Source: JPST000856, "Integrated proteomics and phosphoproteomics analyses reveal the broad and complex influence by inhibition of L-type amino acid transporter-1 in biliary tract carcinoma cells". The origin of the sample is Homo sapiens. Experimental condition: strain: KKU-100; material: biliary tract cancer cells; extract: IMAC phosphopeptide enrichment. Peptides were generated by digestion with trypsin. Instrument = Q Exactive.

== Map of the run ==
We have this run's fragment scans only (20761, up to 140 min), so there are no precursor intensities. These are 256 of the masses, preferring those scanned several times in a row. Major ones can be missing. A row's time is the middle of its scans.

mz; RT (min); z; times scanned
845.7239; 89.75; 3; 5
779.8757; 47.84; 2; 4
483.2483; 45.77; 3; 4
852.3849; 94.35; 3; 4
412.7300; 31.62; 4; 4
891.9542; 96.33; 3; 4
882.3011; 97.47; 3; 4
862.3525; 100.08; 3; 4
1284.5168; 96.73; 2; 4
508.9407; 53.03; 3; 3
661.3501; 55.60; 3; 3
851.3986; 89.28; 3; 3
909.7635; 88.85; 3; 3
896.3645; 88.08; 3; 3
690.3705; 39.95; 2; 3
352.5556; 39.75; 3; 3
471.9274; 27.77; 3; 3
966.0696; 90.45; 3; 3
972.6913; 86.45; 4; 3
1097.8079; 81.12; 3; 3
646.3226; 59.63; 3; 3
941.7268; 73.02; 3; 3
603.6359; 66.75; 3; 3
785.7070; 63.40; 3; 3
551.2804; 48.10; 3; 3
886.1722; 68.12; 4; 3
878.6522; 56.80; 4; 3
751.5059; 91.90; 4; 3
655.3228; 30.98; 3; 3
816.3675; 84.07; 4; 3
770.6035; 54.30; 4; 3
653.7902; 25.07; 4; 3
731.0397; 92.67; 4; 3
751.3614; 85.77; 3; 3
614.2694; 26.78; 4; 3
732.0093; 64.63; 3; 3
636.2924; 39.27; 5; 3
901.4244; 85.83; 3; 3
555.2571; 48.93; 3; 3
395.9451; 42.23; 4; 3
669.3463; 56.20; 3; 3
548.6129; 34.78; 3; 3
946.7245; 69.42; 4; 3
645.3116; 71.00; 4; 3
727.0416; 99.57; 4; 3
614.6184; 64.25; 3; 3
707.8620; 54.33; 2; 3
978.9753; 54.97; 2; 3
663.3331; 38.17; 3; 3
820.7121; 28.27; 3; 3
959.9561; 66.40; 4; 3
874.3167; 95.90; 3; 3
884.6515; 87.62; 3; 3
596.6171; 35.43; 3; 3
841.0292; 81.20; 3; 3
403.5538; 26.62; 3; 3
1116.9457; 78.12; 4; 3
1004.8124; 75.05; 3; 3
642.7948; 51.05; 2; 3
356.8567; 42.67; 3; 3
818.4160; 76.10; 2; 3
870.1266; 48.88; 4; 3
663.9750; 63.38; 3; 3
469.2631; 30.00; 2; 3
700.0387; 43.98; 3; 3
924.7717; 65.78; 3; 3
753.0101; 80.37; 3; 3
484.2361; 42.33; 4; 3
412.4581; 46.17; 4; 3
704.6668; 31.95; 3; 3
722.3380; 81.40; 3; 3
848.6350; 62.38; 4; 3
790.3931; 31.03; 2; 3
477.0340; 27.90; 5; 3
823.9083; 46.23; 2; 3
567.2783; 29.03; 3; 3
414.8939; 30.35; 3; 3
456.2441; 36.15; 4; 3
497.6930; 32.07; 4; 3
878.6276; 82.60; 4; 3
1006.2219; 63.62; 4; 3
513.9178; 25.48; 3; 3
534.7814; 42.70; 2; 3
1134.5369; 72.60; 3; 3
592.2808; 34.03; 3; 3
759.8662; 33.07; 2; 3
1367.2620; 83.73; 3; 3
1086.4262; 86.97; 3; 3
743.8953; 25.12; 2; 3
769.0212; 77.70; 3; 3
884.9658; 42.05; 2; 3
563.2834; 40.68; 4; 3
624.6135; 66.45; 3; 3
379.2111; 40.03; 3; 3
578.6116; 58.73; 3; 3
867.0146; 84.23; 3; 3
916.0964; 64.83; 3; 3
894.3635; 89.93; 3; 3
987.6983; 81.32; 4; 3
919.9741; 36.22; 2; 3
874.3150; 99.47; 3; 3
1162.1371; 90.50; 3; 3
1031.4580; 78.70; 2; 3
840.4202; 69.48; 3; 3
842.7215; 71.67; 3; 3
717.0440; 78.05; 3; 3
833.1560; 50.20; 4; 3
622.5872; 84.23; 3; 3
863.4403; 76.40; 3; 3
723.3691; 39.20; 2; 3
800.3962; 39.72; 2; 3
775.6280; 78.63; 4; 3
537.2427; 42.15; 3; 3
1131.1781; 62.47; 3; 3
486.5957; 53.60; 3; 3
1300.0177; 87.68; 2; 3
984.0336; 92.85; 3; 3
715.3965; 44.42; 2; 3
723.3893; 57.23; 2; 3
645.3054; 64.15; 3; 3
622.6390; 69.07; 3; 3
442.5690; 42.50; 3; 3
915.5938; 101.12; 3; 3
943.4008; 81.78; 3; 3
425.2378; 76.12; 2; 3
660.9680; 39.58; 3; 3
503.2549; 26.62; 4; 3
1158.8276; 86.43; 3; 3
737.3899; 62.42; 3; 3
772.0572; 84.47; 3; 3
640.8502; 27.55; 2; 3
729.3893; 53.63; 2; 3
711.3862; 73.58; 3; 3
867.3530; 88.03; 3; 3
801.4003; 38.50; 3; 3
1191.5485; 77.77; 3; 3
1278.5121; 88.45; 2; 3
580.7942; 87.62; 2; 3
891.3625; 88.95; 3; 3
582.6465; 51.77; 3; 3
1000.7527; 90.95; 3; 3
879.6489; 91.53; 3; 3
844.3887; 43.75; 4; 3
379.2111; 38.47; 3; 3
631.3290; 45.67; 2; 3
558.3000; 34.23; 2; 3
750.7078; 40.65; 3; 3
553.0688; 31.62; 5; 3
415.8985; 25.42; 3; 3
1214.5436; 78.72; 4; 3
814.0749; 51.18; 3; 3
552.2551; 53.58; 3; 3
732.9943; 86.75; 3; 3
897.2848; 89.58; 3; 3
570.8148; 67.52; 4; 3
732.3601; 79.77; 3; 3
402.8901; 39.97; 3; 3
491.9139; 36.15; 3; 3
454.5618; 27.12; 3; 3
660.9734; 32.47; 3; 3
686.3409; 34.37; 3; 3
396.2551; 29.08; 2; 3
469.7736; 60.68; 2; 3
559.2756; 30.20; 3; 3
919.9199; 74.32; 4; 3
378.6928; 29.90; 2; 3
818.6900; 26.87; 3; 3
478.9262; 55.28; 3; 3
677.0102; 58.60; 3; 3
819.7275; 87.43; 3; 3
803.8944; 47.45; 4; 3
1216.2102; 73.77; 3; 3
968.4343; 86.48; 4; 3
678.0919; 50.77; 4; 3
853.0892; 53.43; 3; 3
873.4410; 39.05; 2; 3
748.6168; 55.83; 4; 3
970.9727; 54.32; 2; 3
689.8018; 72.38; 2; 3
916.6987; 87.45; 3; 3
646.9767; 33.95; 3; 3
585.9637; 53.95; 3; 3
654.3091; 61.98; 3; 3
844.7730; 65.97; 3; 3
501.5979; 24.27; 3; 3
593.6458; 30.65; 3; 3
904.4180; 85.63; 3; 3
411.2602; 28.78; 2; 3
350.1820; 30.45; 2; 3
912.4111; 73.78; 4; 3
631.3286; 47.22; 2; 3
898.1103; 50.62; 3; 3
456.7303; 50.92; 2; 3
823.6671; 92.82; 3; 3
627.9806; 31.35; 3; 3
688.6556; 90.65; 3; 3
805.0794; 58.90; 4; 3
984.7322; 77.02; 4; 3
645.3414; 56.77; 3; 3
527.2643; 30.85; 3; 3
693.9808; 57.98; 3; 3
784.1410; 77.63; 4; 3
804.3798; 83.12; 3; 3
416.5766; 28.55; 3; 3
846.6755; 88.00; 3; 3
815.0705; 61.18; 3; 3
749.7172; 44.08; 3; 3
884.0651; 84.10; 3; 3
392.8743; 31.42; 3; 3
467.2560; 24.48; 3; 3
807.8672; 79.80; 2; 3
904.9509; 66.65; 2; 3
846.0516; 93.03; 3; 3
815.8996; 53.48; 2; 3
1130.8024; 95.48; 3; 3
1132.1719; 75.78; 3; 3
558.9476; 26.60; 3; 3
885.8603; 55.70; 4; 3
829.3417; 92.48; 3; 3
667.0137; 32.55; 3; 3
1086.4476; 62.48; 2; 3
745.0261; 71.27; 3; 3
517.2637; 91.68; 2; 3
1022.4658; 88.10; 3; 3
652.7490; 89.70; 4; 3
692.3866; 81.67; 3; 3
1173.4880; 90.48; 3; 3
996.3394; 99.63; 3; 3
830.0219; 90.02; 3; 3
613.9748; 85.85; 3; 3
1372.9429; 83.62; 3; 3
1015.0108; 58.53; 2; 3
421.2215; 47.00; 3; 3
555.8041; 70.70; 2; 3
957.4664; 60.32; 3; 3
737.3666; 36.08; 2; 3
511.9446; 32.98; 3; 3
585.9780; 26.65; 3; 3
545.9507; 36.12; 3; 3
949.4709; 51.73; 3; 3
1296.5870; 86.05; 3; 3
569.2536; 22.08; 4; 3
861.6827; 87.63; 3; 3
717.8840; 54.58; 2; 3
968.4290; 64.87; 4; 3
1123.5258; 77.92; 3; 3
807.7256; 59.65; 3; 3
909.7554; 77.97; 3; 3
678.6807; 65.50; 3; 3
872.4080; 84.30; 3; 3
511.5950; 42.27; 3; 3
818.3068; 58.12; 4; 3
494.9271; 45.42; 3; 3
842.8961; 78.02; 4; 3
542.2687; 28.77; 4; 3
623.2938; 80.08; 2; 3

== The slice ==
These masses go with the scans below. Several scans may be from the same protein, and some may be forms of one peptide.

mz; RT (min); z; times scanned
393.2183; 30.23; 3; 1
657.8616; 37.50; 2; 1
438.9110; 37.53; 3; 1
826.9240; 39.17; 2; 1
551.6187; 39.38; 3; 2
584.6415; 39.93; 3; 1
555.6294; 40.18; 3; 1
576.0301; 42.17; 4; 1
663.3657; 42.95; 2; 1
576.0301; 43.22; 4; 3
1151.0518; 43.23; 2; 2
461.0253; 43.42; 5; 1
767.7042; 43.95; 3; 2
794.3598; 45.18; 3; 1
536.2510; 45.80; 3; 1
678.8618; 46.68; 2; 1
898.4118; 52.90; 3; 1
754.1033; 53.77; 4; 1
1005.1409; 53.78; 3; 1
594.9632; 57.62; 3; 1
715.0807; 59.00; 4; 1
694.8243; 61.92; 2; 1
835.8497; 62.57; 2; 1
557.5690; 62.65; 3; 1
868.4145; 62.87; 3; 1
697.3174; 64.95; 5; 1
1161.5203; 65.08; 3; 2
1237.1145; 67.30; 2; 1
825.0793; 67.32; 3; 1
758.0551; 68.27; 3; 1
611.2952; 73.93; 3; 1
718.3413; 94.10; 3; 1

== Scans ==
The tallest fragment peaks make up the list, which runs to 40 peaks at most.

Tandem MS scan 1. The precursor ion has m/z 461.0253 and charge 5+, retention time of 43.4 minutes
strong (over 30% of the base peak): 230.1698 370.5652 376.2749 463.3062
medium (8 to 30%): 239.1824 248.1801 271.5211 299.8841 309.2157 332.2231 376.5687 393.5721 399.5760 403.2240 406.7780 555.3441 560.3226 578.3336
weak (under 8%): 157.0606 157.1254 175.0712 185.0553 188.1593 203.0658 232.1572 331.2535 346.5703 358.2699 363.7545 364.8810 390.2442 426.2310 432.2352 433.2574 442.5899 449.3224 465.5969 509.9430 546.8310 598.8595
Top candidate: [TMT6plex]-RK[TMT6plex]S[Phospho]LS[Phospho]DSESDDSK[TMT6plex], 0.35; alternatively [TMT6plex]-RK[TMT6plex]S[Phospho]LSDS[Phospho]ESDDSK[TMT6plex], 0.25; alternatively [TMT6plex]-RK[TMT6plex]S[Phospho]LSDSES[Phospho]DDSK[TMT6plex], 0.15; alternatively something else, 0.25
The doubt is over which residue is modified.
Protein: Chromobox protein homolog 3 (CBX3, Q13185), if the peptide is right
Fragment annotation under the best match: 230.1698 = cleaved tag; 232.1572 = y2++; 358.2699 = a1; 363.7545 = b2-NH3++; 376.2749 = y1; 406.7780 = b3-H3PO4++; 463.3062 = y2; 546.8310 = b5-H3PO4++; 560.3226 = y3-H2O; 578.3336 = y3

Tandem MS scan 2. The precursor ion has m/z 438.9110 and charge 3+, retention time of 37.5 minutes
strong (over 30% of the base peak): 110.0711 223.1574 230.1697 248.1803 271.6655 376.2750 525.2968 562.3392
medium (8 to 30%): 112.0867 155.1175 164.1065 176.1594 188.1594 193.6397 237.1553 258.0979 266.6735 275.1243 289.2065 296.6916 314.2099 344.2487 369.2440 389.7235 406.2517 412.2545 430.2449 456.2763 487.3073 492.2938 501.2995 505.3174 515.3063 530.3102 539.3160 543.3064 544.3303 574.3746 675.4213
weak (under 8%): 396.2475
Top candidate: [TMT6plex]-RSS[Phospho]LGEK[TMT6plex], 0.98
Protein: Rab11 family-interacting protein 5 (RAB11FIP5, Q9BXF6)
Fragment annotation: 112.0867 = imm R-NH3; 193.6397 = b1++; 230.1697 = cleaved tag; 237.1553 = b2++; 271.6655 = b3-H3PO4++; 376.2750 = y1; 406.2517 = precursor-H3PO4+++; 456.2763 = b2-NH3; 487.3073 = y2-H2O; 505.3174 = y2; 544.3303 = y3-H2O; 562.3392 = y3; 675.4213 = y4

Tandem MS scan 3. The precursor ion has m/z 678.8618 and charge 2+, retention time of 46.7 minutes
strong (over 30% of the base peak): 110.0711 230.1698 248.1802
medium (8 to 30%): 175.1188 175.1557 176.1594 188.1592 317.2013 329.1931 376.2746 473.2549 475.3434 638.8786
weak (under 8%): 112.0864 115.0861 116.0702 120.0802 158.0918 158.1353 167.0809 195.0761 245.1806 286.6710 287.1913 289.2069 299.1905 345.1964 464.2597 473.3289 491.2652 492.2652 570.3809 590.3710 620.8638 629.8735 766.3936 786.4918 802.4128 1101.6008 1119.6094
Top candidate: [TMT6plex]-AGDVET[Phospho]VK[TMT6plex], 0.90
Protein: Poly [ADP-ribose] polymerase tankyrase-2 (TNKS2, Q9H2K2)
Fragment annotation: 230.1698 = cleaved tag; 376.2746 = y1; 473.2549 = b3; 475.3434 = y2; 629.8735 = precursor-H3PO4++; 786.4918 = y5-H3PO4

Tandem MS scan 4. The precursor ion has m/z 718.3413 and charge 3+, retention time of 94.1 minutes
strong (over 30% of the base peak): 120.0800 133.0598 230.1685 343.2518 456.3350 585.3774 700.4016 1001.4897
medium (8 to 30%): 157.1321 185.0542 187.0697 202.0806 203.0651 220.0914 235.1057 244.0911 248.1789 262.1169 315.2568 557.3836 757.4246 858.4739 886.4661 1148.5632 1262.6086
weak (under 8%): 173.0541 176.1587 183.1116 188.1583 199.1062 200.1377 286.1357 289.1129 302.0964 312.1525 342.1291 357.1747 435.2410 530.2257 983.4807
Top candidate: [TMT6plex]-LLEDGEDFNLGDALDSSN, 0.99
Protein: Keratin, type I cytoskeletal 18 (KRT18, P05783) (or a close relative)
Fragment annotation: 120.0800 = imm F; 133.0598 = y1; 173.0541 = internal-DG; 187.0697 = internal-GE; 202.0806 = y2-H2O; 203.0651 = y2-NH3; 220.0914 = y2; 230.1685 = cleaved tag; 244.0911 = internal-GDA; 262.1169 = internal-FN; 286.1357 = internal-LGD; 289.1129 = y3-H2O; 302.0964 = internal-EDG; 315.2568 = a1; 343.2518 = b1; 357.1747 = internal-LGDA; 456.3350 = b2; 557.3836 = a3; 585.3774 = b3; 700.4016 = b4; 757.4246 = b5; 858.4739 = a6; 886.4661 = b6; 983.4807 = b7-H2O; 1001.4897 = b7; 1148.5632 = b8; 1262.6086 = b9

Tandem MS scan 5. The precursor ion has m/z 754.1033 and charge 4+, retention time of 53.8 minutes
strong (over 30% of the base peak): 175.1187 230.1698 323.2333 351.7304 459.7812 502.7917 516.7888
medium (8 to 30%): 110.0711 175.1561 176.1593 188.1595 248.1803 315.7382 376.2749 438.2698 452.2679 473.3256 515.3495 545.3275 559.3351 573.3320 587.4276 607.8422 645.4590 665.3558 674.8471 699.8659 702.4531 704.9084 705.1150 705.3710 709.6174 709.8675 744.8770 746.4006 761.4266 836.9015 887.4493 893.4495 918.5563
Top candidate: [TMT6plex]-K[TMT6plex]DSNELS[Phospho]DS[Phospho]AGEEDSADLK[TMT6plex]R, 0.98
Protein: ATPase MORC2 (MORC2, Q9Y6X9)
Fragment annotation: 175.1187 = y1; 230.1698 = cleaved tag; 323.2333 = y3++; 351.7304 = b2++; 452.2679 = b4++; 459.7812 = y6++; 515.3495 = y2-NH3; 516.7888 = b5++; 573.3320 = b6++; 587.4276 = b1; 607.8422 = b7-H3PO4++; 645.4590 = y3; 665.3558 = b8-H3PO4++; 674.8471 = y10++; 702.4531 = b2; 744.8770 = y12-H3PO4++; 918.5563 = y6

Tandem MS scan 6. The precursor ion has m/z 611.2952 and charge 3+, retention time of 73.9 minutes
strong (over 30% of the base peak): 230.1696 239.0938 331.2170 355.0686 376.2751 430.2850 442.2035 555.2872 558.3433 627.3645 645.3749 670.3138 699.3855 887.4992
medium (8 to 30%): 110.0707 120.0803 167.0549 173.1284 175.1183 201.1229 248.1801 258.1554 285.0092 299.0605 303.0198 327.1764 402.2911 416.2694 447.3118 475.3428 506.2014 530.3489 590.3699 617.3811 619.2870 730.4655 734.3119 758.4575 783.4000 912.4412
Top candidate: [TMT6plex]-TVQSLEIDLDS[Phospho]M[Oxidation]R, 0.99
Protein: Keratin, type I cytoskeletal 18 (KRT18, P05783) (or a close relative)
Fragment annotation: 175.1183 = y1; 230.1696 = cleaved tag; 258.1554 = y2-CH4SO; 331.2170 = b1; 402.2911 = a2; 430.2850 = b2; 506.2014 = y4-H3PO4; 530.3489 = a3; 558.3433 = b3; 617.3811 = a4; 619.2870 = y5-H3PO4; 627.3645 = b4-H2O; 645.3749 = b4; 730.4655 = a5; 734.3119 = y6-H3PO4; 758.4575 = b5; 887.4992 = b6

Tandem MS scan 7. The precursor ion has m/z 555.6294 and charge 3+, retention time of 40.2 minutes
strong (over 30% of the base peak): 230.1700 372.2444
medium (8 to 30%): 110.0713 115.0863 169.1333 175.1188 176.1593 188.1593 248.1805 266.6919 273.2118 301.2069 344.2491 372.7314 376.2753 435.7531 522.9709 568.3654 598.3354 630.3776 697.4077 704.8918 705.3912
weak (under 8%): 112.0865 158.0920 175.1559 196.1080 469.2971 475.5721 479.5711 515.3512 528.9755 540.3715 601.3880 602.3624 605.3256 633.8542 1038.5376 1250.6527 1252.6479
Top candidate: [TMT6plex]-AAPVEGS[Phospho]PDRK[TMT6plex], 0.99
Protein: Rab11 family-interacting protein 5 (RAB11FIP5, Q9BXF6)
Fragment annotation: 112.0865 = imm R-NH3; 230.1700 = cleaved tag; 266.6919 = y2++; 273.2118 = a1; 301.2069 = b1; 344.2491 = a2; 372.2444 = b2; 372.7314 = y4++; 376.2753 = y1; 435.7531 = y6-H3PO4++; 469.2971 = b3; 515.3512 = y2-NH3; 522.9709 = precursor-H3PO4+++; 540.3715 = a4; 568.3654 = b4; 598.3354 = y9-H3PO4++; 630.3776 = y3-NH3; 633.8542 = y10-H3PO4++; 697.4077 = b5

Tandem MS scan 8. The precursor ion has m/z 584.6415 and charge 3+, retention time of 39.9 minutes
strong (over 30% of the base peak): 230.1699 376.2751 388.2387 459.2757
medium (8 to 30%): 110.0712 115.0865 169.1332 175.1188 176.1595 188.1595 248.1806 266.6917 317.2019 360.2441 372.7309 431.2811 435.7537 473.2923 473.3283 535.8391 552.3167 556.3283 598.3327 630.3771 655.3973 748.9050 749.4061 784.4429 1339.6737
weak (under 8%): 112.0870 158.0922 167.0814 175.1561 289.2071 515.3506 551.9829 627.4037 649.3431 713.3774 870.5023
Compared with scan 7, this peptide measures about 87.04 Da heavier. Shared peaks include that scan's y1, y2++ and y4++. Shifted by that mass: scan 7's b1 to 388.2387 (b2 here), b2 to 459.2757 (b3 here), b3 to 556.3283 (b4 here), b4 to 655.3973 (b5 here), b5 to 784.4429 (b6 here).
Top candidate: [TMT6plex]-SAAPVEGS[Phospho]PDRK[TMT6plex], 0.99
Protein: Rab11 family-interacting protein 5 (RAB11FIP5, Q9BXF6)
Fragment annotation: 112.0870 = imm R-NH3; 230.1699 = cleaved tag; 266.6917 = y2++; 289.2071 = a1; 317.2019 = b1; 360.2441 = a2; 372.7309 = y4++; 376.2751 = y1; 388.2387 = b2; 431.2811 = a3; 435.7537 = y6-H3PO4++; 459.2757 = b3; 515.3506 = y2-NH3; 551.9829 = precursor-H3PO4+++; 552.3167 = precursor-H3PO4+++ isotope; 556.3283 = b4; 598.3327 = y9-H3PO4++; 627.4037 = a5; 630.3771 = y3-NH3; 655.3973 = b5; 784.4429 = b6; 870.5023 = y6-H3PO4

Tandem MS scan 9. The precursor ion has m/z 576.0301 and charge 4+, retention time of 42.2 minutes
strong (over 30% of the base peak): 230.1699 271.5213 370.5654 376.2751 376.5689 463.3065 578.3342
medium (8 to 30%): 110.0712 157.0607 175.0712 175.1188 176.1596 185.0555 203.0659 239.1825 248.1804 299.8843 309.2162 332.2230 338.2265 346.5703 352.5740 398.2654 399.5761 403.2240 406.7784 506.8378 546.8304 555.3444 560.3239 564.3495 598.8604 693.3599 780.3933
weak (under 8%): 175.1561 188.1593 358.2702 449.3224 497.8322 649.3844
Top candidate: [TMT6plex]-RK[TMT6plex]S[Phospho]LSDS[Phospho]ESDDSK[TMT6plex], 0.80; alternatively [TMT6plex]-RK[TMT6plex]S[Phospho]LSDSES[Phospho]DDSK[TMT6plex], 0.10; alternatively [TMT6plex]-RK[TMT6plex]SLS[Phospho]DS[Phospho]ESDDSK[TMT6plex], 0.10
The doubt is over which residue is modified.
Protein: Chromobox protein homolog 3 (CBX3, Q13185)
Fragment annotation under the best match: 230.1699 = cleaved tag; 376.2751 = y1; 406.7784 = b3-H3PO4++; 463.3065 = y2; 506.8378 = b5-H3PO4++; 560.3239 = y3-H2O; 564.3495 = b6-H3PO4++; 578.3342 = y3; 693.3599 = y4; 780.3933 = y5

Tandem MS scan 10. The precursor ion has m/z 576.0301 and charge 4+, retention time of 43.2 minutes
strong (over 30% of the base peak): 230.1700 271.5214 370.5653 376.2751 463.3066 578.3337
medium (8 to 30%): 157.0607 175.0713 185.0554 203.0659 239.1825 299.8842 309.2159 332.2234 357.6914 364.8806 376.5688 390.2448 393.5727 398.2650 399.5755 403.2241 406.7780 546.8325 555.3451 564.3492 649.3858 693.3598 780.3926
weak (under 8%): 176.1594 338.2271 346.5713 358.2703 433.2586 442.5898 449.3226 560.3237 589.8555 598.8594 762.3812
Top candidate: [TMT6plex]-RK[TMT6plex]S[Phospho]LSDS[Phospho]ESDDSK[TMT6plex], 0.75; alternatively [TMT6plex]-RK[TMT6plex]SLS[Phospho]DS[Phospho]ESDDSK[TMT6plex], 0.10; alternatively [TMT6plex]-RK[TMT6plex]S[Phospho]LSDSES[Phospho]DDSK[TMT6plex], 0.05; alternatively [TMT6plex]-RK[TMT6plex]S[Phospho]LS[Phospho]DSESDDSK[TMT6plex], 0.05
The doubt is over which residue is modified.
Protein: Chromobox protein homolog 3 (CBX3, Q13185)
Fragment annotation under the best match: 175.0713 = internal-SD-CO; 185.0554 = internal-SD-H2O; 203.0659 = internal-SD; 230.1700 = cleaved tag; 376.2751 = y1; 406.7780 = b3-H3PO4++; 463.3066 = y2; 560.3237 = y3-H2O; 564.3492 = b6-H3PO4++; 578.3337 = y3; 693.3598 = y4; 762.3812 = y5-H2O; 780.3926 = y5

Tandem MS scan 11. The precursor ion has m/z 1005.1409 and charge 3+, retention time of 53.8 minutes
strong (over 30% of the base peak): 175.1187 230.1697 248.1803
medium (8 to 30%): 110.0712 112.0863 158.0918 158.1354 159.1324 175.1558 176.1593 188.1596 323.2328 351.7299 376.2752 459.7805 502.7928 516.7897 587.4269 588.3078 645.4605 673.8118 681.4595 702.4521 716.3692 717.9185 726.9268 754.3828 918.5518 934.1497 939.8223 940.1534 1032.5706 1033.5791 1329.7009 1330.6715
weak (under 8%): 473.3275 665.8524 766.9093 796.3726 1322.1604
Same neutral mass as scan 5, at another charge and at about the same time. The peaks in common include that scan's b2, b2++, b5++, y1, y3, y3++, y6 and y6++.
Top candidate: [TMT6plex]-K[TMT6plex]DSNELS[Phospho]DS[Phospho]AGEEDSADLK[TMT6plex]R, 0.90
Protein: ATPase MORC2 (MORC2, Q9Y6X9)
Fragment annotation: 112.0863 = imm R-NH3; 158.0918 = y1-NH3; 175.1187 = y1; 230.1697 = cleaved tag; 323.2328 = y3++; 351.7299 = b2++; 459.7805 = y6++; 516.7897 = b5++; 587.4269 = b1; 645.4605 = y3; 702.4521 = b2; 918.5518 = y6; 1032.5706 = b5; 1033.5791 = y7; 1329.7009 = b8-H3PO4; 1330.6715 = y10-H2O

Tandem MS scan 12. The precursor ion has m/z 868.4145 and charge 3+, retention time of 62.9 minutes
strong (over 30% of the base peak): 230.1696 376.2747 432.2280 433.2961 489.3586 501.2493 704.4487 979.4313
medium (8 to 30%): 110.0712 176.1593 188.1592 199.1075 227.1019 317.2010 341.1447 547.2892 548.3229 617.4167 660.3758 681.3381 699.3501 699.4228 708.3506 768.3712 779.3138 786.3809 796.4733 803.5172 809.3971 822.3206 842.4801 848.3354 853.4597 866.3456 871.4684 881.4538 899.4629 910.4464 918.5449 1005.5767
Top candidate: [TMT6plex]-SDS[Phospho]PTSLPENNM[Oxidation]SDVSQLK[TMT6plex], 0.98
Protein: Exonuclease 1 (EXO1, Q9UQ84)
Fragment annotation: 199.1075 = internal-PT; 227.1019 = internal-PE; 230.1696 = cleaved tag; 317.2010 = b1; 341.1447 = internal-PEN; 376.2747 = y1; 432.2280 = b2; 489.3586 = y2; 501.2493 = b3-H3PO4; 617.4167 = y3; 699.3501 = b5-H3PO4; 704.4487 = y4; 779.3138 = b5-H2O; 786.3809 = b6-H3PO4; 803.5172 = y5; 866.3456 = b6-H2O; 899.4629 = b7-H3PO4; 918.5449 = y6; 979.4313 = b7-H2O; 1005.5767 = y7

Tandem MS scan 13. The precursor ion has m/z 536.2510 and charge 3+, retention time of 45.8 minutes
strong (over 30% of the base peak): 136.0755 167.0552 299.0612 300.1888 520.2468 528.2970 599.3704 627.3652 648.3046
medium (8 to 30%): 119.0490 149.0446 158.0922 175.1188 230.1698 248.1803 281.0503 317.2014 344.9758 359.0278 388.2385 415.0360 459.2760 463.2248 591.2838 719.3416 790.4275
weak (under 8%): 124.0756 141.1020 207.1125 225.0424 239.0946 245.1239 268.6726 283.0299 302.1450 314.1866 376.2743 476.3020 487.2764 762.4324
Top candidate: [TMT6plex]-SAAS[Phospho]VYAGAGGSGSR, 0.99
Protein: Keratin, type I cytoskeletal 18 (KRT18, P05783) (or a close relative)
Fragment annotation: 136.0755 = imm Y; 158.0922 = y1-NH3; 175.1188 = y1; 230.1698 = cleaved tag; 245.1239 = y2-NH3; 302.1450 = y3-NH3; 317.2014 = b1; 388.2385 = b2; 459.2760 = b3; 463.2248 = y5; 520.2468 = y6; 528.2970 = b4-H3PO4; 591.2838 = y7; 627.3652 = b5-H3PO4; 648.3046 = y8; 719.3416 = y9; 790.4275 = b6-H3PO4

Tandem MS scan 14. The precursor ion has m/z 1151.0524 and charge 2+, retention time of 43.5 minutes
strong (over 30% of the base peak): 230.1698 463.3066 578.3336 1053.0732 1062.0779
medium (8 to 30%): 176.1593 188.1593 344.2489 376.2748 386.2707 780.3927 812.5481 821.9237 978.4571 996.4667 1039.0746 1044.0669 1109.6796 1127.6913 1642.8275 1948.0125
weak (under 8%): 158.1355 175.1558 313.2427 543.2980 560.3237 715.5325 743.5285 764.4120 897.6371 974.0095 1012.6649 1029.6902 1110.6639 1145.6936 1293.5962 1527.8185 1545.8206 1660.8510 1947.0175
Top candidate: [TMT6plex]-RK[TMT6plex]S[Phospho]LSDS[Phospho]ESDDSK[TMT6plex], 0.85; alternatively [TMT6plex]-RK[TMT6plex]SLS[Phospho]DS[Phospho]ESDDSK[TMT6plex], 0.05; alternatively [TMT6plex]-RK[TMT6plex]S[Phospho]LS[Phospho]DSESDDSK[TMT6plex], 0.05
The doubt is over which residue is modified.
Protein: Chromobox protein homolog 3 (CBX3, Q13185)
Fragment annotation under the best match: 230.1698 = cleaved tag; 376.2748 = y1; 386.2707 = b1; 463.3066 = y2; 560.3237 = y3-H2O; 578.3336 = y3; 715.5325 = a2; 743.5285 = b2; 780.3927 = y5; 812.5481 = b3-H3PO4; 978.4571 = y7-H3PO4; 1012.6649 = b5-H3PO4; 1127.6913 = b6-H3PO4; 1293.5962 = y10-H3PO4

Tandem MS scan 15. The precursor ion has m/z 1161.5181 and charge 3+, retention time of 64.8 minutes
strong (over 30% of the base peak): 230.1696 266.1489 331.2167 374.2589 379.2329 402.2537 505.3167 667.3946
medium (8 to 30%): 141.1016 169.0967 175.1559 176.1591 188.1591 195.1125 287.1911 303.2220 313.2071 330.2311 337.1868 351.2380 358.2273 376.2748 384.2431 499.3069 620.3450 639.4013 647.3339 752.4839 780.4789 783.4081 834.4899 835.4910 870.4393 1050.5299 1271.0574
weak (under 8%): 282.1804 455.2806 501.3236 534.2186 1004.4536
Top candidate: [TMT6plex]-TAPPALPT[Phospho]GYDSEEEEESRPM[Oxidation]SYDEK[TMT6plex], 0.45; alternatively [TMT6plex]-TAPPALPTGY[Phospho]DSEEEEESRPM[Oxidation]SYDEK[TMT6plex], 0.15; alternatively [TMT6plex]-TAPPALPTGYDS[Phospho]EEEEESRPM[Oxidation]SYDEK[TMT6plex], 0.15; alternatively [TMT6plex]-TAPPALPTGYDSEEEEES[Phospho]RPM[Oxidation]SYDEK[TMT6plex], 0.15
The doubt is over which residue is modified.
Protein: Bromodomain-containing protein 2 (BRD2, P25440)
Fragment annotation under the best match: 141.1016 = internal-AP-CO; 169.0967 = internal-AP; 195.1125 = internal-PP; 230.1696 = cleaved tag; 266.1489 = internal-APP; 282.1804 = internal-PAL; 303.2220 = a1; 331.2167 = b1; 337.1868 = internal-APPA; 374.2589 = a2; 376.2748 = y1; 379.2329 = internal-PPAL; 384.2431 = b2-H2O; 402.2537 = b2; 499.3069 = b3; 505.3167 = y2; 620.3450 = y3; 639.4013 = a5; 667.3946 = b5; 752.4839 = a6; 780.4789 = b6; 783.4081 = y4; 870.4393 = y5; 1050.5299 = y7-CH4SO

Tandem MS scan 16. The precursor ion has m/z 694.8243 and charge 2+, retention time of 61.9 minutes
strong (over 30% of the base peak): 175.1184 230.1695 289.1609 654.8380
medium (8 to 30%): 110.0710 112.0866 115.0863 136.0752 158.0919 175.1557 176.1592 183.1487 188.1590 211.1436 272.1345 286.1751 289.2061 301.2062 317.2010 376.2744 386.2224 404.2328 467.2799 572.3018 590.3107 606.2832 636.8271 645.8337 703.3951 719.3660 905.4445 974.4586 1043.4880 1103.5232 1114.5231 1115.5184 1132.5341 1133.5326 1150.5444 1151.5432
Top candidate: [TMT6plex]-SS[Phospho]WLSTEGGR, 0.60; alternatively [TMT6plex]-SSWLS[Phospho]TEGGR, 0.25; alternatively [TMT6plex]-SSWLST[Phospho]EGGR, 0.10
The doubt is over which residue is modified.
Protein: Rab11 family-interacting protein 5 (RAB11FIP5, Q9BXF6)
Fragment annotation under the best match: 112.0866 = imm R-NH3; 158.0919 = y1-NH3; 175.1184 = y1; 230.1695 = cleaved tag; 272.1345 = y3-NH3; 289.1609 = y3; 289.2061 = a1; 317.2010 = b1; 386.2224 = b2-H3PO4; 572.3018 = b3-H3PO4; 606.2832 = y6; 645.8337 = precursor-H3PO4++; 719.3660 = y7; 905.4445 = y8; 974.4586 = y9-H3PO4

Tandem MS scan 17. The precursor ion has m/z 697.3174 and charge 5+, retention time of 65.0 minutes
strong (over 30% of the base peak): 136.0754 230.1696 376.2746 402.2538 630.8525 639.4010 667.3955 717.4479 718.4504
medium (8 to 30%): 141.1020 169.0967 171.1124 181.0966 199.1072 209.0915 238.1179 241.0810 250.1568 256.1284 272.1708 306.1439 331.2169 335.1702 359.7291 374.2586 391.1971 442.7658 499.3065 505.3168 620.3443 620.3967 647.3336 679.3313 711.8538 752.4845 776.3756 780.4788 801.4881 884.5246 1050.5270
Top candidate: [TMT6plex]-TAPPALPT[Phospho]GYDSEEEEESRPM[Oxidation]SYDEK[TMT6plex], 0.30; alternatively [TMT6plex]-TAPPALPTGYDS[Phospho]EEEEESRPM[Oxidation]SYDEK[TMT6plex], 0.25; alternatively [TMT6plex]-TAPPALPTGY[Phospho]DSEEEEESRPM[Oxidation]SYDEK[TMT6plex], 0.20; alternatively [TMT6plex]-TAPPALPTGYDSEEEEESRPM[Oxidation]S[Phospho]YDEK[TMT6plex], 0.05; alternatively something else, 0.20
The doubt is over which residue is modified.
Protein: Bromodomain-containing protein 2 (BRD2, P25440), if the peptide is right
Fragment annotation under the best match: 136.0754 = imm Y; 141.1020 = internal-AP-CO; 169.0967 = internal-AP; 230.1696 = cleaved tag; 331.2169 = b1; 374.2586 = a2; 376.2746 = y1; 402.2538 = b2; 499.3065 = b3; 505.3168 = y2; 620.3443 = y3; 639.4010 = a5; 647.3336 = y9-CH4SO++; 667.3955 = b5; 679.3313 = y9++; 752.4845 = a6; 780.4788 = b6; 1050.5270 = y7-CH4SO

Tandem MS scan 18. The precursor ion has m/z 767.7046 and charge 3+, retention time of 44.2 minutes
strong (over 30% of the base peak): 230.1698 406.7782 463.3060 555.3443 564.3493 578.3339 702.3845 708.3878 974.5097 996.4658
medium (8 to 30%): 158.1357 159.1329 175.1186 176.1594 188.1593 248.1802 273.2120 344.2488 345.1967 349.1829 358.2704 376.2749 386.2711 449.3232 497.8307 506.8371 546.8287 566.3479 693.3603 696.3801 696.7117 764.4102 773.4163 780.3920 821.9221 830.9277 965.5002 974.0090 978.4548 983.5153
The same neutral mass as scan 14, at another charge. Shared peaks include scan 14's b1, y1, y2, y3 and y5.
Top candidate: [TMT6plex]-RK[TMT6plex]S[Phospho]LSDS[Phospho]ESDDSK[TMT6plex], 0.80; alternatively [TMT6plex]-RK[TMT6plex]S[Phospho]LSDSES[Phospho]DDSK[TMT6plex], 0.10; alternatively [TMT6plex]-RK[TMT6plex]SLS[Phospho]DS[Phospho]ESDDSK[TMT6plex], 0.05
The doubt is over which residue is modified.
Protein: Chromobox protein homolog 3 (CBX3, Q13185)
Fragment annotation under the best match: 230.1698 = cleaved tag; 376.2749 = y1; 386.2711 = b1; 406.7782 = b3-H3PO4++; 463.3060 = y2; 506.8371 = b5-H3PO4++; 564.3493 = b6-H3PO4++; 578.3339 = y3; 693.3603 = y4; 780.3920 = y5; 978.4548 = y7-H3PO4

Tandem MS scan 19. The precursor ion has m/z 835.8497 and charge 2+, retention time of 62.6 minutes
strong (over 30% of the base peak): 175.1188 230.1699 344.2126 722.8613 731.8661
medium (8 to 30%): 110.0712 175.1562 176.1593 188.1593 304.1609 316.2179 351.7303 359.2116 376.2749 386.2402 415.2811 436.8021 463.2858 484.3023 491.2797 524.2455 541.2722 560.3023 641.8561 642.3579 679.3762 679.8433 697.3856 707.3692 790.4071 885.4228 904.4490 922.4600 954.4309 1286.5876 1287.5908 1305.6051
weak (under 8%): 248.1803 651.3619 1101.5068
Top candidate: [TMT6plex]-NFS[Phospho]FM[Oxidation]NPGM[Oxidation]ER, 0.99
Protein: Protein kinase C theta type (PRKCQ, Q04759)
Fragment annotation: 175.1188 = y1; 230.1699 = cleaved tag; 304.1609 = y2; 316.2179 = a1; 344.2126 = b1; 463.2858 = a2; 491.2797 = b2; 541.2722 = y5-CH4SO; 560.3023 = b3-H3PO4; 707.3692 = b4-H3PO4

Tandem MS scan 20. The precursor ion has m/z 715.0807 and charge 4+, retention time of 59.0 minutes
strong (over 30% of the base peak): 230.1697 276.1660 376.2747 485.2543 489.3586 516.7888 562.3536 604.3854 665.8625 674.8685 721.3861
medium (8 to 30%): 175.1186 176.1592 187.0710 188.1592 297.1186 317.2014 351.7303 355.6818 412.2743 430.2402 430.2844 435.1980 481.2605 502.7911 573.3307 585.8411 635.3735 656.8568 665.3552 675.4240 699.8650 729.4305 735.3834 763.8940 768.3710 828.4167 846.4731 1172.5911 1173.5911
Relative to scan 5, the neutral mass is about 156.09 Da lighter. The peaks in common include that scan's b2++, b5++ and b6++. Shifted by that mass: that scan's y3 to 489.3586 (y2 here).
Top candidate: [TMT6plex]-K[TMT6plex]DSNELS[Phospho]DSAGEEDS[Phospho]ADLK[TMT6plex], 0.70; alternatively [TMT6plex]-K[TMT6plex]DSNELS[Phospho]DS[Phospho]AGEEDSADLK[TMT6plex], 0.15; alternatively [TMT6plex]-K[TMT6plex]DSNELSDS[Phospho]AGEEDS[Phospho]ADLK[TMT6plex], 0.10
The doubt is over which residue is modified.
Protein: ATPase MORC2 (MORC2, Q9Y6X9)
Fragment annotation under the best match: 230.1697 = cleaved tag; 351.7303 = b2++; 376.2747 = y1; 430.2402 = y6-H3PO4++; 489.3586 = y2; 516.7888 = b5++; 573.3307 = b6++; 604.3854 = y3; 665.3552 = b8-H3PO4++; 675.4240 = y4

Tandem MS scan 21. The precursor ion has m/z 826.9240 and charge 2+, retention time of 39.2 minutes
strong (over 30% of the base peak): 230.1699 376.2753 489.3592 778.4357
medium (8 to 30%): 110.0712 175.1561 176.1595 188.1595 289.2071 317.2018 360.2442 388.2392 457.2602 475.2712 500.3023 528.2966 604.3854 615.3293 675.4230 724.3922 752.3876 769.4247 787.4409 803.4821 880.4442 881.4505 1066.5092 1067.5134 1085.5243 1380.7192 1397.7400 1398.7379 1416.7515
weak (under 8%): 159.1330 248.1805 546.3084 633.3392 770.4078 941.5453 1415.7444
Top candidate: [TMT6plex]-SASAS[Phospho]HQADIK[TMT6plex], 0.98
Protein: Delta(14)-sterol reductase LBR (LBR, Q14739)
Fragment annotation: 110.0712 = imm H; 230.1699 = cleaved tag; 289.2071 = a1; 317.2018 = b1; 360.2442 = a2; 376.2753 = y1; 388.2392 = b2; 457.2602 = b3-H2O; 475.2712 = b3; 489.3592 = y2; 528.2966 = b4-H2O; 546.3084 = b4; 604.3854 = y3; 615.3293 = b5-H3PO4; 675.4230 = y4; 752.3876 = b6-H3PO4; 803.4821 = y5; 880.4442 = b7-H3PO4; 1066.5092 = b9-H3PO4

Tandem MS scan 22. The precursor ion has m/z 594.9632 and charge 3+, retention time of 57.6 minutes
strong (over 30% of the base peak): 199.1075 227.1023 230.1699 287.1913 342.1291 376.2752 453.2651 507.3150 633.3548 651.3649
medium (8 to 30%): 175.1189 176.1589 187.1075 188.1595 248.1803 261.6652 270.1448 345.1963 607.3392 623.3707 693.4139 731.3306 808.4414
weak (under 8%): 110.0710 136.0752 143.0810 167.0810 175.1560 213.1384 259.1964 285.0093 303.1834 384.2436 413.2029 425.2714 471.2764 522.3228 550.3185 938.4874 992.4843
Top candidate: [TMT6plex]-GPS[Phospho]PTPEDVSMK[TMT6plex], 0.70; alternatively [TMT6plex]-GPSPT[Phospho]PEDVSMK[TMT6plex], 0.25
The doubt is over which residue is modified.
Protein: G2/mitotic-specific cyclin-B2 (CCNB2, O95067)
Fragment annotation under the best match: 187.1075 = internal-VS; 199.1075 = internal-PT; 227.1023 = internal-PE; 230.1699 = cleaved tag; 259.1964 = a1; 287.1913 = b1; 342.1291 = internal-PED; 376.2752 = y1; 384.2436 = b2; 453.2651 = b3-H3PO4; 507.3150 = y2; 550.3185 = b4-H3PO4; 651.3649 = b5-H3PO4; 693.4139 = y4; 731.3306 = b5-H2O; 808.4414 = y5; 992.4843 = b8-H3PO4

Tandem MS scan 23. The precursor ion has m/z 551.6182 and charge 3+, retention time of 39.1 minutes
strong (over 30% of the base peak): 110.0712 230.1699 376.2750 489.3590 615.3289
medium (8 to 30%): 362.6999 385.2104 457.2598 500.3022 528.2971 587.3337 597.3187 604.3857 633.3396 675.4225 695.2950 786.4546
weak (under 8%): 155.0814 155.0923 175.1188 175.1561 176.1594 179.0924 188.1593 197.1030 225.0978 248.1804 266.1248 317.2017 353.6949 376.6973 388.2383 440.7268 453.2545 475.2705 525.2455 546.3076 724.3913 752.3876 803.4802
The same neutral mass as scan 21, at another charge and at about the same time. Recurring here: scan 21's b2, b3, b4, y1, y2, y3, y4 and y5.
Top candidate: [TMT6plex]-SASAS[Phospho]HQADIK[TMT6plex], 0.85; alternatively [TMT6plex]-SAS[Phospho]ASHQADIK[TMT6plex], 0.10
The doubt is over which residue is modified.
Protein: Delta(14)-sterol reductase LBR (LBR, Q14739)
Fragment annotation under the best match: 110.0712 = imm H; 230.1699 = cleaved tag; 266.1248 = internal-HQ; 317.2017 = b1; 376.2750 = y1; 376.6973 = b6-H3PO4++; 388.2383 = b2; 440.7268 = b7-H3PO4++; 457.2598 = b3-H2O; 475.2705 = b3; 489.3590 = y2; 528.2971 = b4-H2O; 546.3076 = b4; 604.3857 = y3; 615.3289 = b5-H3PO4; 675.4225 = y4; 695.2950 = b5-H2O; 752.3876 = b6-H3PO4; 786.4546 = y5-NH3; 803.4802 = y5

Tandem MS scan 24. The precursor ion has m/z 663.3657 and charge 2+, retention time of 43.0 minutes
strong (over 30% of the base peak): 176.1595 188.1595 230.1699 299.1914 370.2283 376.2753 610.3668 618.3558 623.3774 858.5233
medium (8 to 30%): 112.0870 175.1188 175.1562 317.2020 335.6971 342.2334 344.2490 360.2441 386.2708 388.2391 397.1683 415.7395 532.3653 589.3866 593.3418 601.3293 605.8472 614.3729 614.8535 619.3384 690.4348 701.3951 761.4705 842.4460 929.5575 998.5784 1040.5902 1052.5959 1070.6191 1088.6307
Top candidate: [TMT6plex]-S[Phospho]APATGGVK[TMT6plex], 0.99
Protein: Histone H3.1 (H3C1, P68431) (or a close relative)
Fragment annotation: 230.1699 = cleaved tag; 370.2283 = b2-H3PO4; 376.2753 = y1; 397.1683 = b1; 532.3653 = y3; 589.3866 = y4; 614.3729 = precursor-H3PO4++; 690.4348 = y5; 761.4705 = y6; 858.5233 = y7; 929.5575 = y8

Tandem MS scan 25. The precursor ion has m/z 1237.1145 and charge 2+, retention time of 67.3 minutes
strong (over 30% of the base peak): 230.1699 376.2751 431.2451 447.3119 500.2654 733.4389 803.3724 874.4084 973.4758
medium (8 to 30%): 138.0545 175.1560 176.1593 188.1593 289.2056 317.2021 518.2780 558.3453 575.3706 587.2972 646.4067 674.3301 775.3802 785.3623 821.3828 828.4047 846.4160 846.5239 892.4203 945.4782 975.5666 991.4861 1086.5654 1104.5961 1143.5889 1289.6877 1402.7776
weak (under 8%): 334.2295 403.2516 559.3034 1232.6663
Top candidate: [TMT6plex]-SNSS[Phospho]SEAVLGQEELSAQAK[TMT6plex], 0.50; alternatively [TMT6plex]-SNSSS[Phospho]EAVLGQEELSAQAK[TMT6plex], 0.40; alternatively [TMT6plex]-SNS[Phospho]SSEAVLGQEELSAQAK[TMT6plex], 0.05
The doubt is over which residue is modified.
Protein: Rab11 family-interacting protein 5 (RAB11FIP5, Q9BXF6)
Fragment annotation under the best match: 230.1699 = cleaved tag; 289.2056 = a1; 317.2021 = b1; 376.2751 = y1; 403.2516 = a2; 431.2451 = b2; 447.3119 = y2; 500.2654 = b3-H2O; 518.2780 = b3; 558.3453 = y3-NH3; 575.3706 = y3; 587.2972 = b4-H3PO4; 646.4067 = y4; 674.3301 = b5-H3PO4; 733.4389 = y5; 803.3724 = b6-H3PO4; 846.5239 = y6; 874.4084 = b7-H3PO4; 973.4758 = b8-H3PO4; 975.5666 = y7; 1086.5654 = b9-H3PO4; 1143.5889 = b10-H3PO4; 1232.6663 = y9; 1289.6877 = y10; 1402.7776 = y11

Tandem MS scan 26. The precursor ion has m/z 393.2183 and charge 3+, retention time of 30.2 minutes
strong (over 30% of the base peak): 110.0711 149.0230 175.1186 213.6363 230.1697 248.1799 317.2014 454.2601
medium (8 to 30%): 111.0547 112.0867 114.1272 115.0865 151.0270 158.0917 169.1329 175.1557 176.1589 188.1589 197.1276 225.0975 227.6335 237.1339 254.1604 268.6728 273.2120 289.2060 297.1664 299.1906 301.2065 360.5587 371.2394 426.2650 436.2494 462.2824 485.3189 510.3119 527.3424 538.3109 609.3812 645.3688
Top candidate: [TMT6plex]-SHVT[Phospho]IRR, 0.50; alternatively something else, 0.50
Protein: G2/mitotic-specific cyclin-B2 (CCNB2, O95067), if the peptide is right
Fragment annotation: 110.0711 = imm H; 112.0867 = imm R-NH3; 158.0917 = y1-NH3; 175.1186 = y1; 227.6335 = b2++; 230.1697 = cleaved tag; 237.1339 = internal-HV; 289.2060 = a1; 317.2014 = b1; 360.5587 = precursor-H3PO4+++; 426.2650 = a2; 436.2494 = b2-H2O; 454.2601 = b2; 527.3424 = y4-H3PO4

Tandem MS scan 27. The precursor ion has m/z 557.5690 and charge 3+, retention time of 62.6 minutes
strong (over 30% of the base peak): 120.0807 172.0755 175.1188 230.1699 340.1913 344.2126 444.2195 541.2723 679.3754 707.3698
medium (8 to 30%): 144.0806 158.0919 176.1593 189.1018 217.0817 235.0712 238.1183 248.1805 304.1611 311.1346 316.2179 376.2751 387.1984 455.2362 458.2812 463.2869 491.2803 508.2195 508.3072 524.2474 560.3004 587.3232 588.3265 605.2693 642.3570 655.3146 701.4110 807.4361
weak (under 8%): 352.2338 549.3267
Same neutral mass as scan 19, in a different charge state and at about the same time. The peaks in common include that scan's b1, b2, y1 and y2.
Top candidate: [TMT6plex]-NFS[Phospho]FM[Oxidation]NPGM[Oxidation]ER, 0.99
Protein: Protein kinase C theta type (PRKCQ, Q04759)
Fragment annotation: 120.0807 = imm F; 158.0919 = y1-NH3; 175.1188 = y1; 230.1699 = cleaved tag; 304.1611 = y2; 316.2179 = a1; 344.2126 = b1; 387.1984 = y3-CH4SO; 444.2195 = y4-CH4SO; 463.2869 = a2; 491.2803 = b2; 508.2195 = y4; 541.2723 = y5-CH4SO; 560.3004 = b3-H3PO4; 605.2693 = y5; 655.3146 = y6-CH4SO; 707.3698 = b4-H3PO4

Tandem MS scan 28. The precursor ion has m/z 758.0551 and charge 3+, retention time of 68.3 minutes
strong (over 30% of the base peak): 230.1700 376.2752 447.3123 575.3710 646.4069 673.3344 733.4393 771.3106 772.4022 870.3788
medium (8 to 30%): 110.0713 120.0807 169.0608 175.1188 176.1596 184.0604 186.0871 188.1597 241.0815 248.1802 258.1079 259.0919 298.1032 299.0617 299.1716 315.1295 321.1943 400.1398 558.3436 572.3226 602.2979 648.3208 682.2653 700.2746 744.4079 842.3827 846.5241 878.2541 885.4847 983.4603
Top candidate: [TMT6plex]-SS[Phospho]SEAVLGQEELSAQAK[TMT6plex], 0.70; alternatively [TMT6plex]-S[Phospho]SSEAVLGQEELSAQAK[TMT6plex], 0.15; alternatively [TMT6plex]-SSS[Phospho]EAVLGQEELSAQAK[TMT6plex], 0.10
The doubt is over which residue is modified.
Protein: Rab11 family-interacting protein 5 (RAB11FIP5, Q9BXF6)
Fragment annotation under the best match: 186.0871 = internal-GQ; 230.1700 = cleaved tag; 241.0815 = internal-EE-H2O; 258.1079 = internal-QE; 259.0919 = internal-EE; 299.1716 = internal-LGQ; 315.1295 = internal-GQE; 376.2752 = y1; 447.3123 = y2; 558.3436 = y3-NH3; 575.3710 = y3; 602.2979 = b4-H3PO4; 646.4069 = y4; 673.3344 = b5-H3PO4; 682.2653 = b4-H2O; 700.2746 = b4; 733.4393 = y5; 771.3106 = b5; 772.4022 = b6-H3PO4; 842.3827 = a6; 846.5241 = y6; 870.3788 = b6; 885.4847 = b7-H3PO4; 983.4603 = b7

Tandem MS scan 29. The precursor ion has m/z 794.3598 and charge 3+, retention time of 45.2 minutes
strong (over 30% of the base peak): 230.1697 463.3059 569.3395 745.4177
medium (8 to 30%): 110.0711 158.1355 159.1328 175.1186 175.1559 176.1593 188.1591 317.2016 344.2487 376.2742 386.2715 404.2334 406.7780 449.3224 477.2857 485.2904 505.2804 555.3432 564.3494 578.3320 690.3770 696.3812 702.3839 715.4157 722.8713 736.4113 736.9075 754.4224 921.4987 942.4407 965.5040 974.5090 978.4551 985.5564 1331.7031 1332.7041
Compared with scan 14, the neutral mass is about 79.97 Da heavier. Shared peaks include that scan's b1, y1, y2 and y3.
Top candidate: [TMT6plex]-RK[TMT6plex]S[Phospho]LSDS[Phospho]ES[Phospho]DDSK[TMT6plex], 0.65; alternatively [TMT6plex]-RK[TMT6plex]S[Phospho]LS[Phospho]DSES[Phospho]DDSK[TMT6plex], 0.15; alternatively [TMT6plex]-RK[TMT6plex]S[Phospho]LS[Phospho]DS[Phospho]ESDDSK[TMT6plex], 0.15
The doubt is over which residue is modified.
Protein: Chromobox protein homolog 3 (CBX3, Q13185)
Fragment annotation under the best match: 230.1697 = cleaved tag; 376.2742 = y1; 386.2715 = b1; 406.7780 = b3-H3PO4++; 463.3059 = y2; 564.3494 = b6-H3PO4++; 578.3320 = y3

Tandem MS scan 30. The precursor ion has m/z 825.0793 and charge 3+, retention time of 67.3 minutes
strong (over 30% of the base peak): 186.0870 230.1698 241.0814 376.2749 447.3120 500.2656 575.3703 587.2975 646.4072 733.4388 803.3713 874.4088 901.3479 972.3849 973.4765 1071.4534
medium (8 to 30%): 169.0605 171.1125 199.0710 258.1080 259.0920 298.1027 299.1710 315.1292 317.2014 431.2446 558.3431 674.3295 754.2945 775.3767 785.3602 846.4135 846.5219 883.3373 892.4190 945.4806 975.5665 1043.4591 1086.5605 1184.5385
Top candidate: [TMT6plex]-SNS[Phospho]SSEAVLGQEELSAQAK[TMT6plex], 0.85; alternatively [TMT6plex]-SNSS[Phospho]SEAVLGQEELSAQAK[TMT6plex], 0.10
The doubt is over which residue is modified.
Protein: Rab11 family-interacting protein 5 (RAB11FIP5, Q9BXF6)
Fragment annotation under the best match: 171.1125 = internal-AV; 186.0870 = internal-GQ; 230.1698 = cleaved tag; 241.0814 = internal-EE-H2O; 258.1080 = internal-QE; 259.0920 = internal-EE; 299.1710 = internal-LGQ; 315.1292 = internal-GQE; 317.2014 = b1; 376.2749 = y1; 431.2446 = b2; 447.3120 = y2; 500.2656 = b3-H3PO4; 558.3431 = y3-NH3; 575.3703 = y3; 587.2975 = b4-H3PO4; 646.4072 = y4; 674.3295 = b5-H3PO4; 733.4388 = y5; 754.2945 = b5-H2O; 803.3713 = b6-H3PO4; 846.5219 = y6; 874.4088 = b7-H3PO4; 883.3373 = b6-H2O; 901.3479 = b6; 972.3849 = b7; 973.4765 = b8-H3PO4; 975.5665 = y7; 1043.4591 = a8; 1071.4534 = b8; 1086.5605 = b9-H3PO4; 1184.5385 = b9

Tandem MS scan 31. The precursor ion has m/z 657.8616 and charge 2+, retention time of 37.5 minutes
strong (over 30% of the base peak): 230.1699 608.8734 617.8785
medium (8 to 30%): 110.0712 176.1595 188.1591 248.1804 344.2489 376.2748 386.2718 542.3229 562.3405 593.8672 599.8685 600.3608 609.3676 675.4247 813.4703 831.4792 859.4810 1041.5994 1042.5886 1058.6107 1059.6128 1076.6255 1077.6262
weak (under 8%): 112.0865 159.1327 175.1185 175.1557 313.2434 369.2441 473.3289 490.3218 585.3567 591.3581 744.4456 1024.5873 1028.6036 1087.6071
The same neutral mass as scan 2, at another charge and at about the same time. Recurring here: scan 2's y1, y3 and y4.
Top candidate: [TMT6plex]-RSS[Phospho]LGEK[TMT6plex], 0.85; alternatively [TMT6plex]-RS[Phospho]SLGEK[TMT6plex], 0.10
The doubt is over which residue is modified.
Protein: Rab11 family-interacting protein 5 (RAB11FIP5, Q9BXF6)
Fragment annotation under the best match: 112.0865 = imm R-NH3; 230.1699 = cleaved tag; 376.2748 = y1; 386.2718 = b1; 542.3229 = b3-H3PO4; 562.3405 = y3; 608.8734 = precursor-H3PO4++; 675.4247 = y4; 744.4456 = y5-H3PO4; 831.4792 = y6-H3PO4

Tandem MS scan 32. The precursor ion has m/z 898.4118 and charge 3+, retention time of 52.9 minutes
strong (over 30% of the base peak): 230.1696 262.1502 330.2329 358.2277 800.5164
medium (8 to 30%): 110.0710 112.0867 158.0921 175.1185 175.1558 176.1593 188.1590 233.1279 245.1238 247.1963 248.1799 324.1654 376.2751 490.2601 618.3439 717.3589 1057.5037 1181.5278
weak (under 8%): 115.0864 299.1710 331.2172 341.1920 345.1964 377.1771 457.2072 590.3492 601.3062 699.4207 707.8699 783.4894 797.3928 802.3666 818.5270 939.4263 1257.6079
Top candidate: [TMT6plex]-QPYPSRPPFDNQHS[Phospho]QDLDSR, 0.90
Protein: Tight junction protein 1 (TJP1, Q07157)
Fragment annotation: 110.0710 = imm H; 112.0867 = imm R-NH3; 158.0921 = y1-NH3; 175.1185 = y1; 230.1696 = cleaved tag; 245.1238 = y2-NH3; 262.1502 = y2; 330.2329 = a1; 341.1920 = internal-PSR; 358.2277 = b1; 377.1771 = y3; 457.2072 = internal-PPFD; 490.2601 = y4; 590.3492 = a3; 601.3062 = internal-PYPSR; 618.3439 = b3; 707.8699 = b10++; 802.3666 = y7-H3PO4; 939.4263 = y8-H3PO4; 1181.5278 = y10-H3PO4

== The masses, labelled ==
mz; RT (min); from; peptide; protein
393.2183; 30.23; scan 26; [TMT6plex]-SHVT[Phospho]IRR (uncertain); CCNB2, if the peptide is right
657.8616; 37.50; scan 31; [TMT6plex]-RSS[Phospho]LGEK[TMT6plex] (site uncertain); RAB11FIP5
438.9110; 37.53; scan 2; [TMT6plex]-RSS[Phospho]LGEK[TMT6plex]; RAB11FIP5
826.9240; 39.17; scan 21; [TMT6plex]-SASAS[Phospho]HQADIK[TMT6plex]; LBR
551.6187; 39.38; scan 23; [TMT6plex]-SASAS[Phospho]HQADIK[TMT6plex] (site uncertain); LBR
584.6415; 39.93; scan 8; [TMT6plex]-SAAPVEGS[Phospho]PDRK[TMT6plex]; RAB11FIP5
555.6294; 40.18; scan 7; [TMT6plex]-AAPVEGS[Phospho]PDRK[TMT6plex]; RAB11FIP5
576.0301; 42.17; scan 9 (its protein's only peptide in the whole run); [TMT6plex]-RK[TMT6plex]S[Phospho]LSDS[Phospho]ESDDSK[TMT6plex] (site uncertain); CBX3 (rests on one peptide)
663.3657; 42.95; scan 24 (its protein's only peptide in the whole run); [TMT6plex]-S[Phospho]APATGGVK[TMT6plex]; H3C1 (or a close relative) (rests on one peptide)
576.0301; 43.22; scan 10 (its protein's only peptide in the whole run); [TMT6plex]-RK[TMT6plex]S[Phospho]LSDS[Phospho]ESDDSK[TMT6plex] (site uncertain); CBX3 (rests on one peptide)
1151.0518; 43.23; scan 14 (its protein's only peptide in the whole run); [TMT6plex]-RK[TMT6plex]S[Phospho]LSDS[Phospho]ESDDSK[TMT6plex] (site uncertain); CBX3 (rests on one peptide)
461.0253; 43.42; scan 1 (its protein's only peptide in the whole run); [TMT6plex]-RK[TMT6plex]S[Phospho]LS[Phospho]DSESDDSK[TMT6plex] (only a guess); CBX3, if the peptide is right (rests on one peptide)
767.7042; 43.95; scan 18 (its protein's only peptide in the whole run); [TMT6plex]-RK[TMT6plex]S[Phospho]LSDS[Phospho]ESDDSK[TMT6plex] (site uncertain); CBX3 (rests on one peptide)
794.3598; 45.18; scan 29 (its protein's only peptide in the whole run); [TMT6plex]-RK[TMT6plex]S[Phospho]LSDS[Phospho]ES[Phospho]DDSK[TMT6plex] (site uncertain); CBX3 (rests on one peptide)
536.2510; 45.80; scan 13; [TMT6plex]-SAAS[Phospho]VYAGAGGSGSR; KRT18 (or a close relative)
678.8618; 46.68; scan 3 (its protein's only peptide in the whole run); [TMT6plex]-AGDVET[Phospho]VK[TMT6plex]; TNKS2 (rests on one peptide)
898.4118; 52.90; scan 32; [TMT6plex]-QPYPSRPPFDNQHS[Phospho]QDLDSR; TJP1
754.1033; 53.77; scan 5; [TMT6plex]-K[TMT6plex]DSNELS[Phospho]DS[Phospho]AGEEDSADLK[TMT6plex]R; MORC2
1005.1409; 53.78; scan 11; [TMT6plex]-K[TMT6plex]DSNELS[Phospho]DS[Phospho]AGEEDSADLK[TMT6plex]R; MORC2
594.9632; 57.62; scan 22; [TMT6plex]-GPS[Phospho]PTPEDVSMK[TMT6plex] (site uncertain); CCNB2
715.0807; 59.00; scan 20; [TMT6plex]-K[TMT6plex]DSNELS[Phospho]DSAGEEDS[Phospho]ADLK[TMT6plex] (site uncertain); MORC2
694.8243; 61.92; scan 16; [TMT6plex]-SS[Phospho]WLSTEGGR (site uncertain); RAB11FIP5
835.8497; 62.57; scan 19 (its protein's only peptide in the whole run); [TMT6plex]-NFS[Phospho]FM[Oxidation]NPGM[Oxidation]ER; PRKCQ (rests on one peptide)
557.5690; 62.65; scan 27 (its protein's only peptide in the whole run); [TMT6plex]-NFS[Phospho]FM[Oxidation]NPGM[Oxidation]ER; PRKCQ (rests on one peptide)
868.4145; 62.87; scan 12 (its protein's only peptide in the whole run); [TMT6plex]-SDS[Phospho]PTSLPENNM[Oxidation]SDVSQLK[TMT6plex]; EXO1 (rests on one peptide)
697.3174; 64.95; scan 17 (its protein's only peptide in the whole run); [TMT6plex]-TAPPALPT[Phospho]GYDSEEEEESRPM[Oxidation]SYDEK[TMT6plex] (only a guess); BRD2, if the peptide is right (rests on one peptide)
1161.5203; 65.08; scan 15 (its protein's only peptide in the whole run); [TMT6plex]-TAPPALPT[Phospho]GYDSEEEEESRPM[Oxidation]SYDEK[TMT6plex] (site uncertain); BRD2 (rests on one peptide)
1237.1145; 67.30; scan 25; [TMT6plex]-SNSS[Phospho]SEAVLGQEELSAQAK[TMT6plex] (site uncertain); RAB11FIP5
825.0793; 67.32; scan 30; [TMT6plex]-SNS[Phospho]SSEAVLGQEELSAQAK[TMT6plex] (site uncertain); RAB11FIP5
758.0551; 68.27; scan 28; [TMT6plex]-SS[Phospho]SEAVLGQEELSAQAK[TMT6plex] (site uncertain); RAB11FIP5
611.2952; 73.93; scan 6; [TMT6plex]-TVQSLEIDLDS[Phospho]M[Oxidation]R; KRT18 (or a close relative)
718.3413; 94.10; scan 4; [TMT6plex]-LLEDGEDFNLGDALDSSN; KRT18 (or a close relative)

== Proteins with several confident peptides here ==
- Scans 2, 7, 8, 16, 25, 28, 30 and 31: 6 peptides of Rab11 family-interacting protein 5 (RAB11FIP5, Q9BXF6). These scans cover residues 282-291, 393-411, 480-486 and 531-542 of its 653 residues.
- Scans 4, 6 and 13: 3 peptides of Keratin, type I cytoskeletal 18 (KRT18, P05783). These scans cover residues 31-45, 302-314 and 383-400 of its 430 residues.
- Scans 5, 11 and 20: 2 peptides of ATPase MORC2 (MORC2, Q9Y6X9). These scans cover residues 771-790 of its 1032 residues.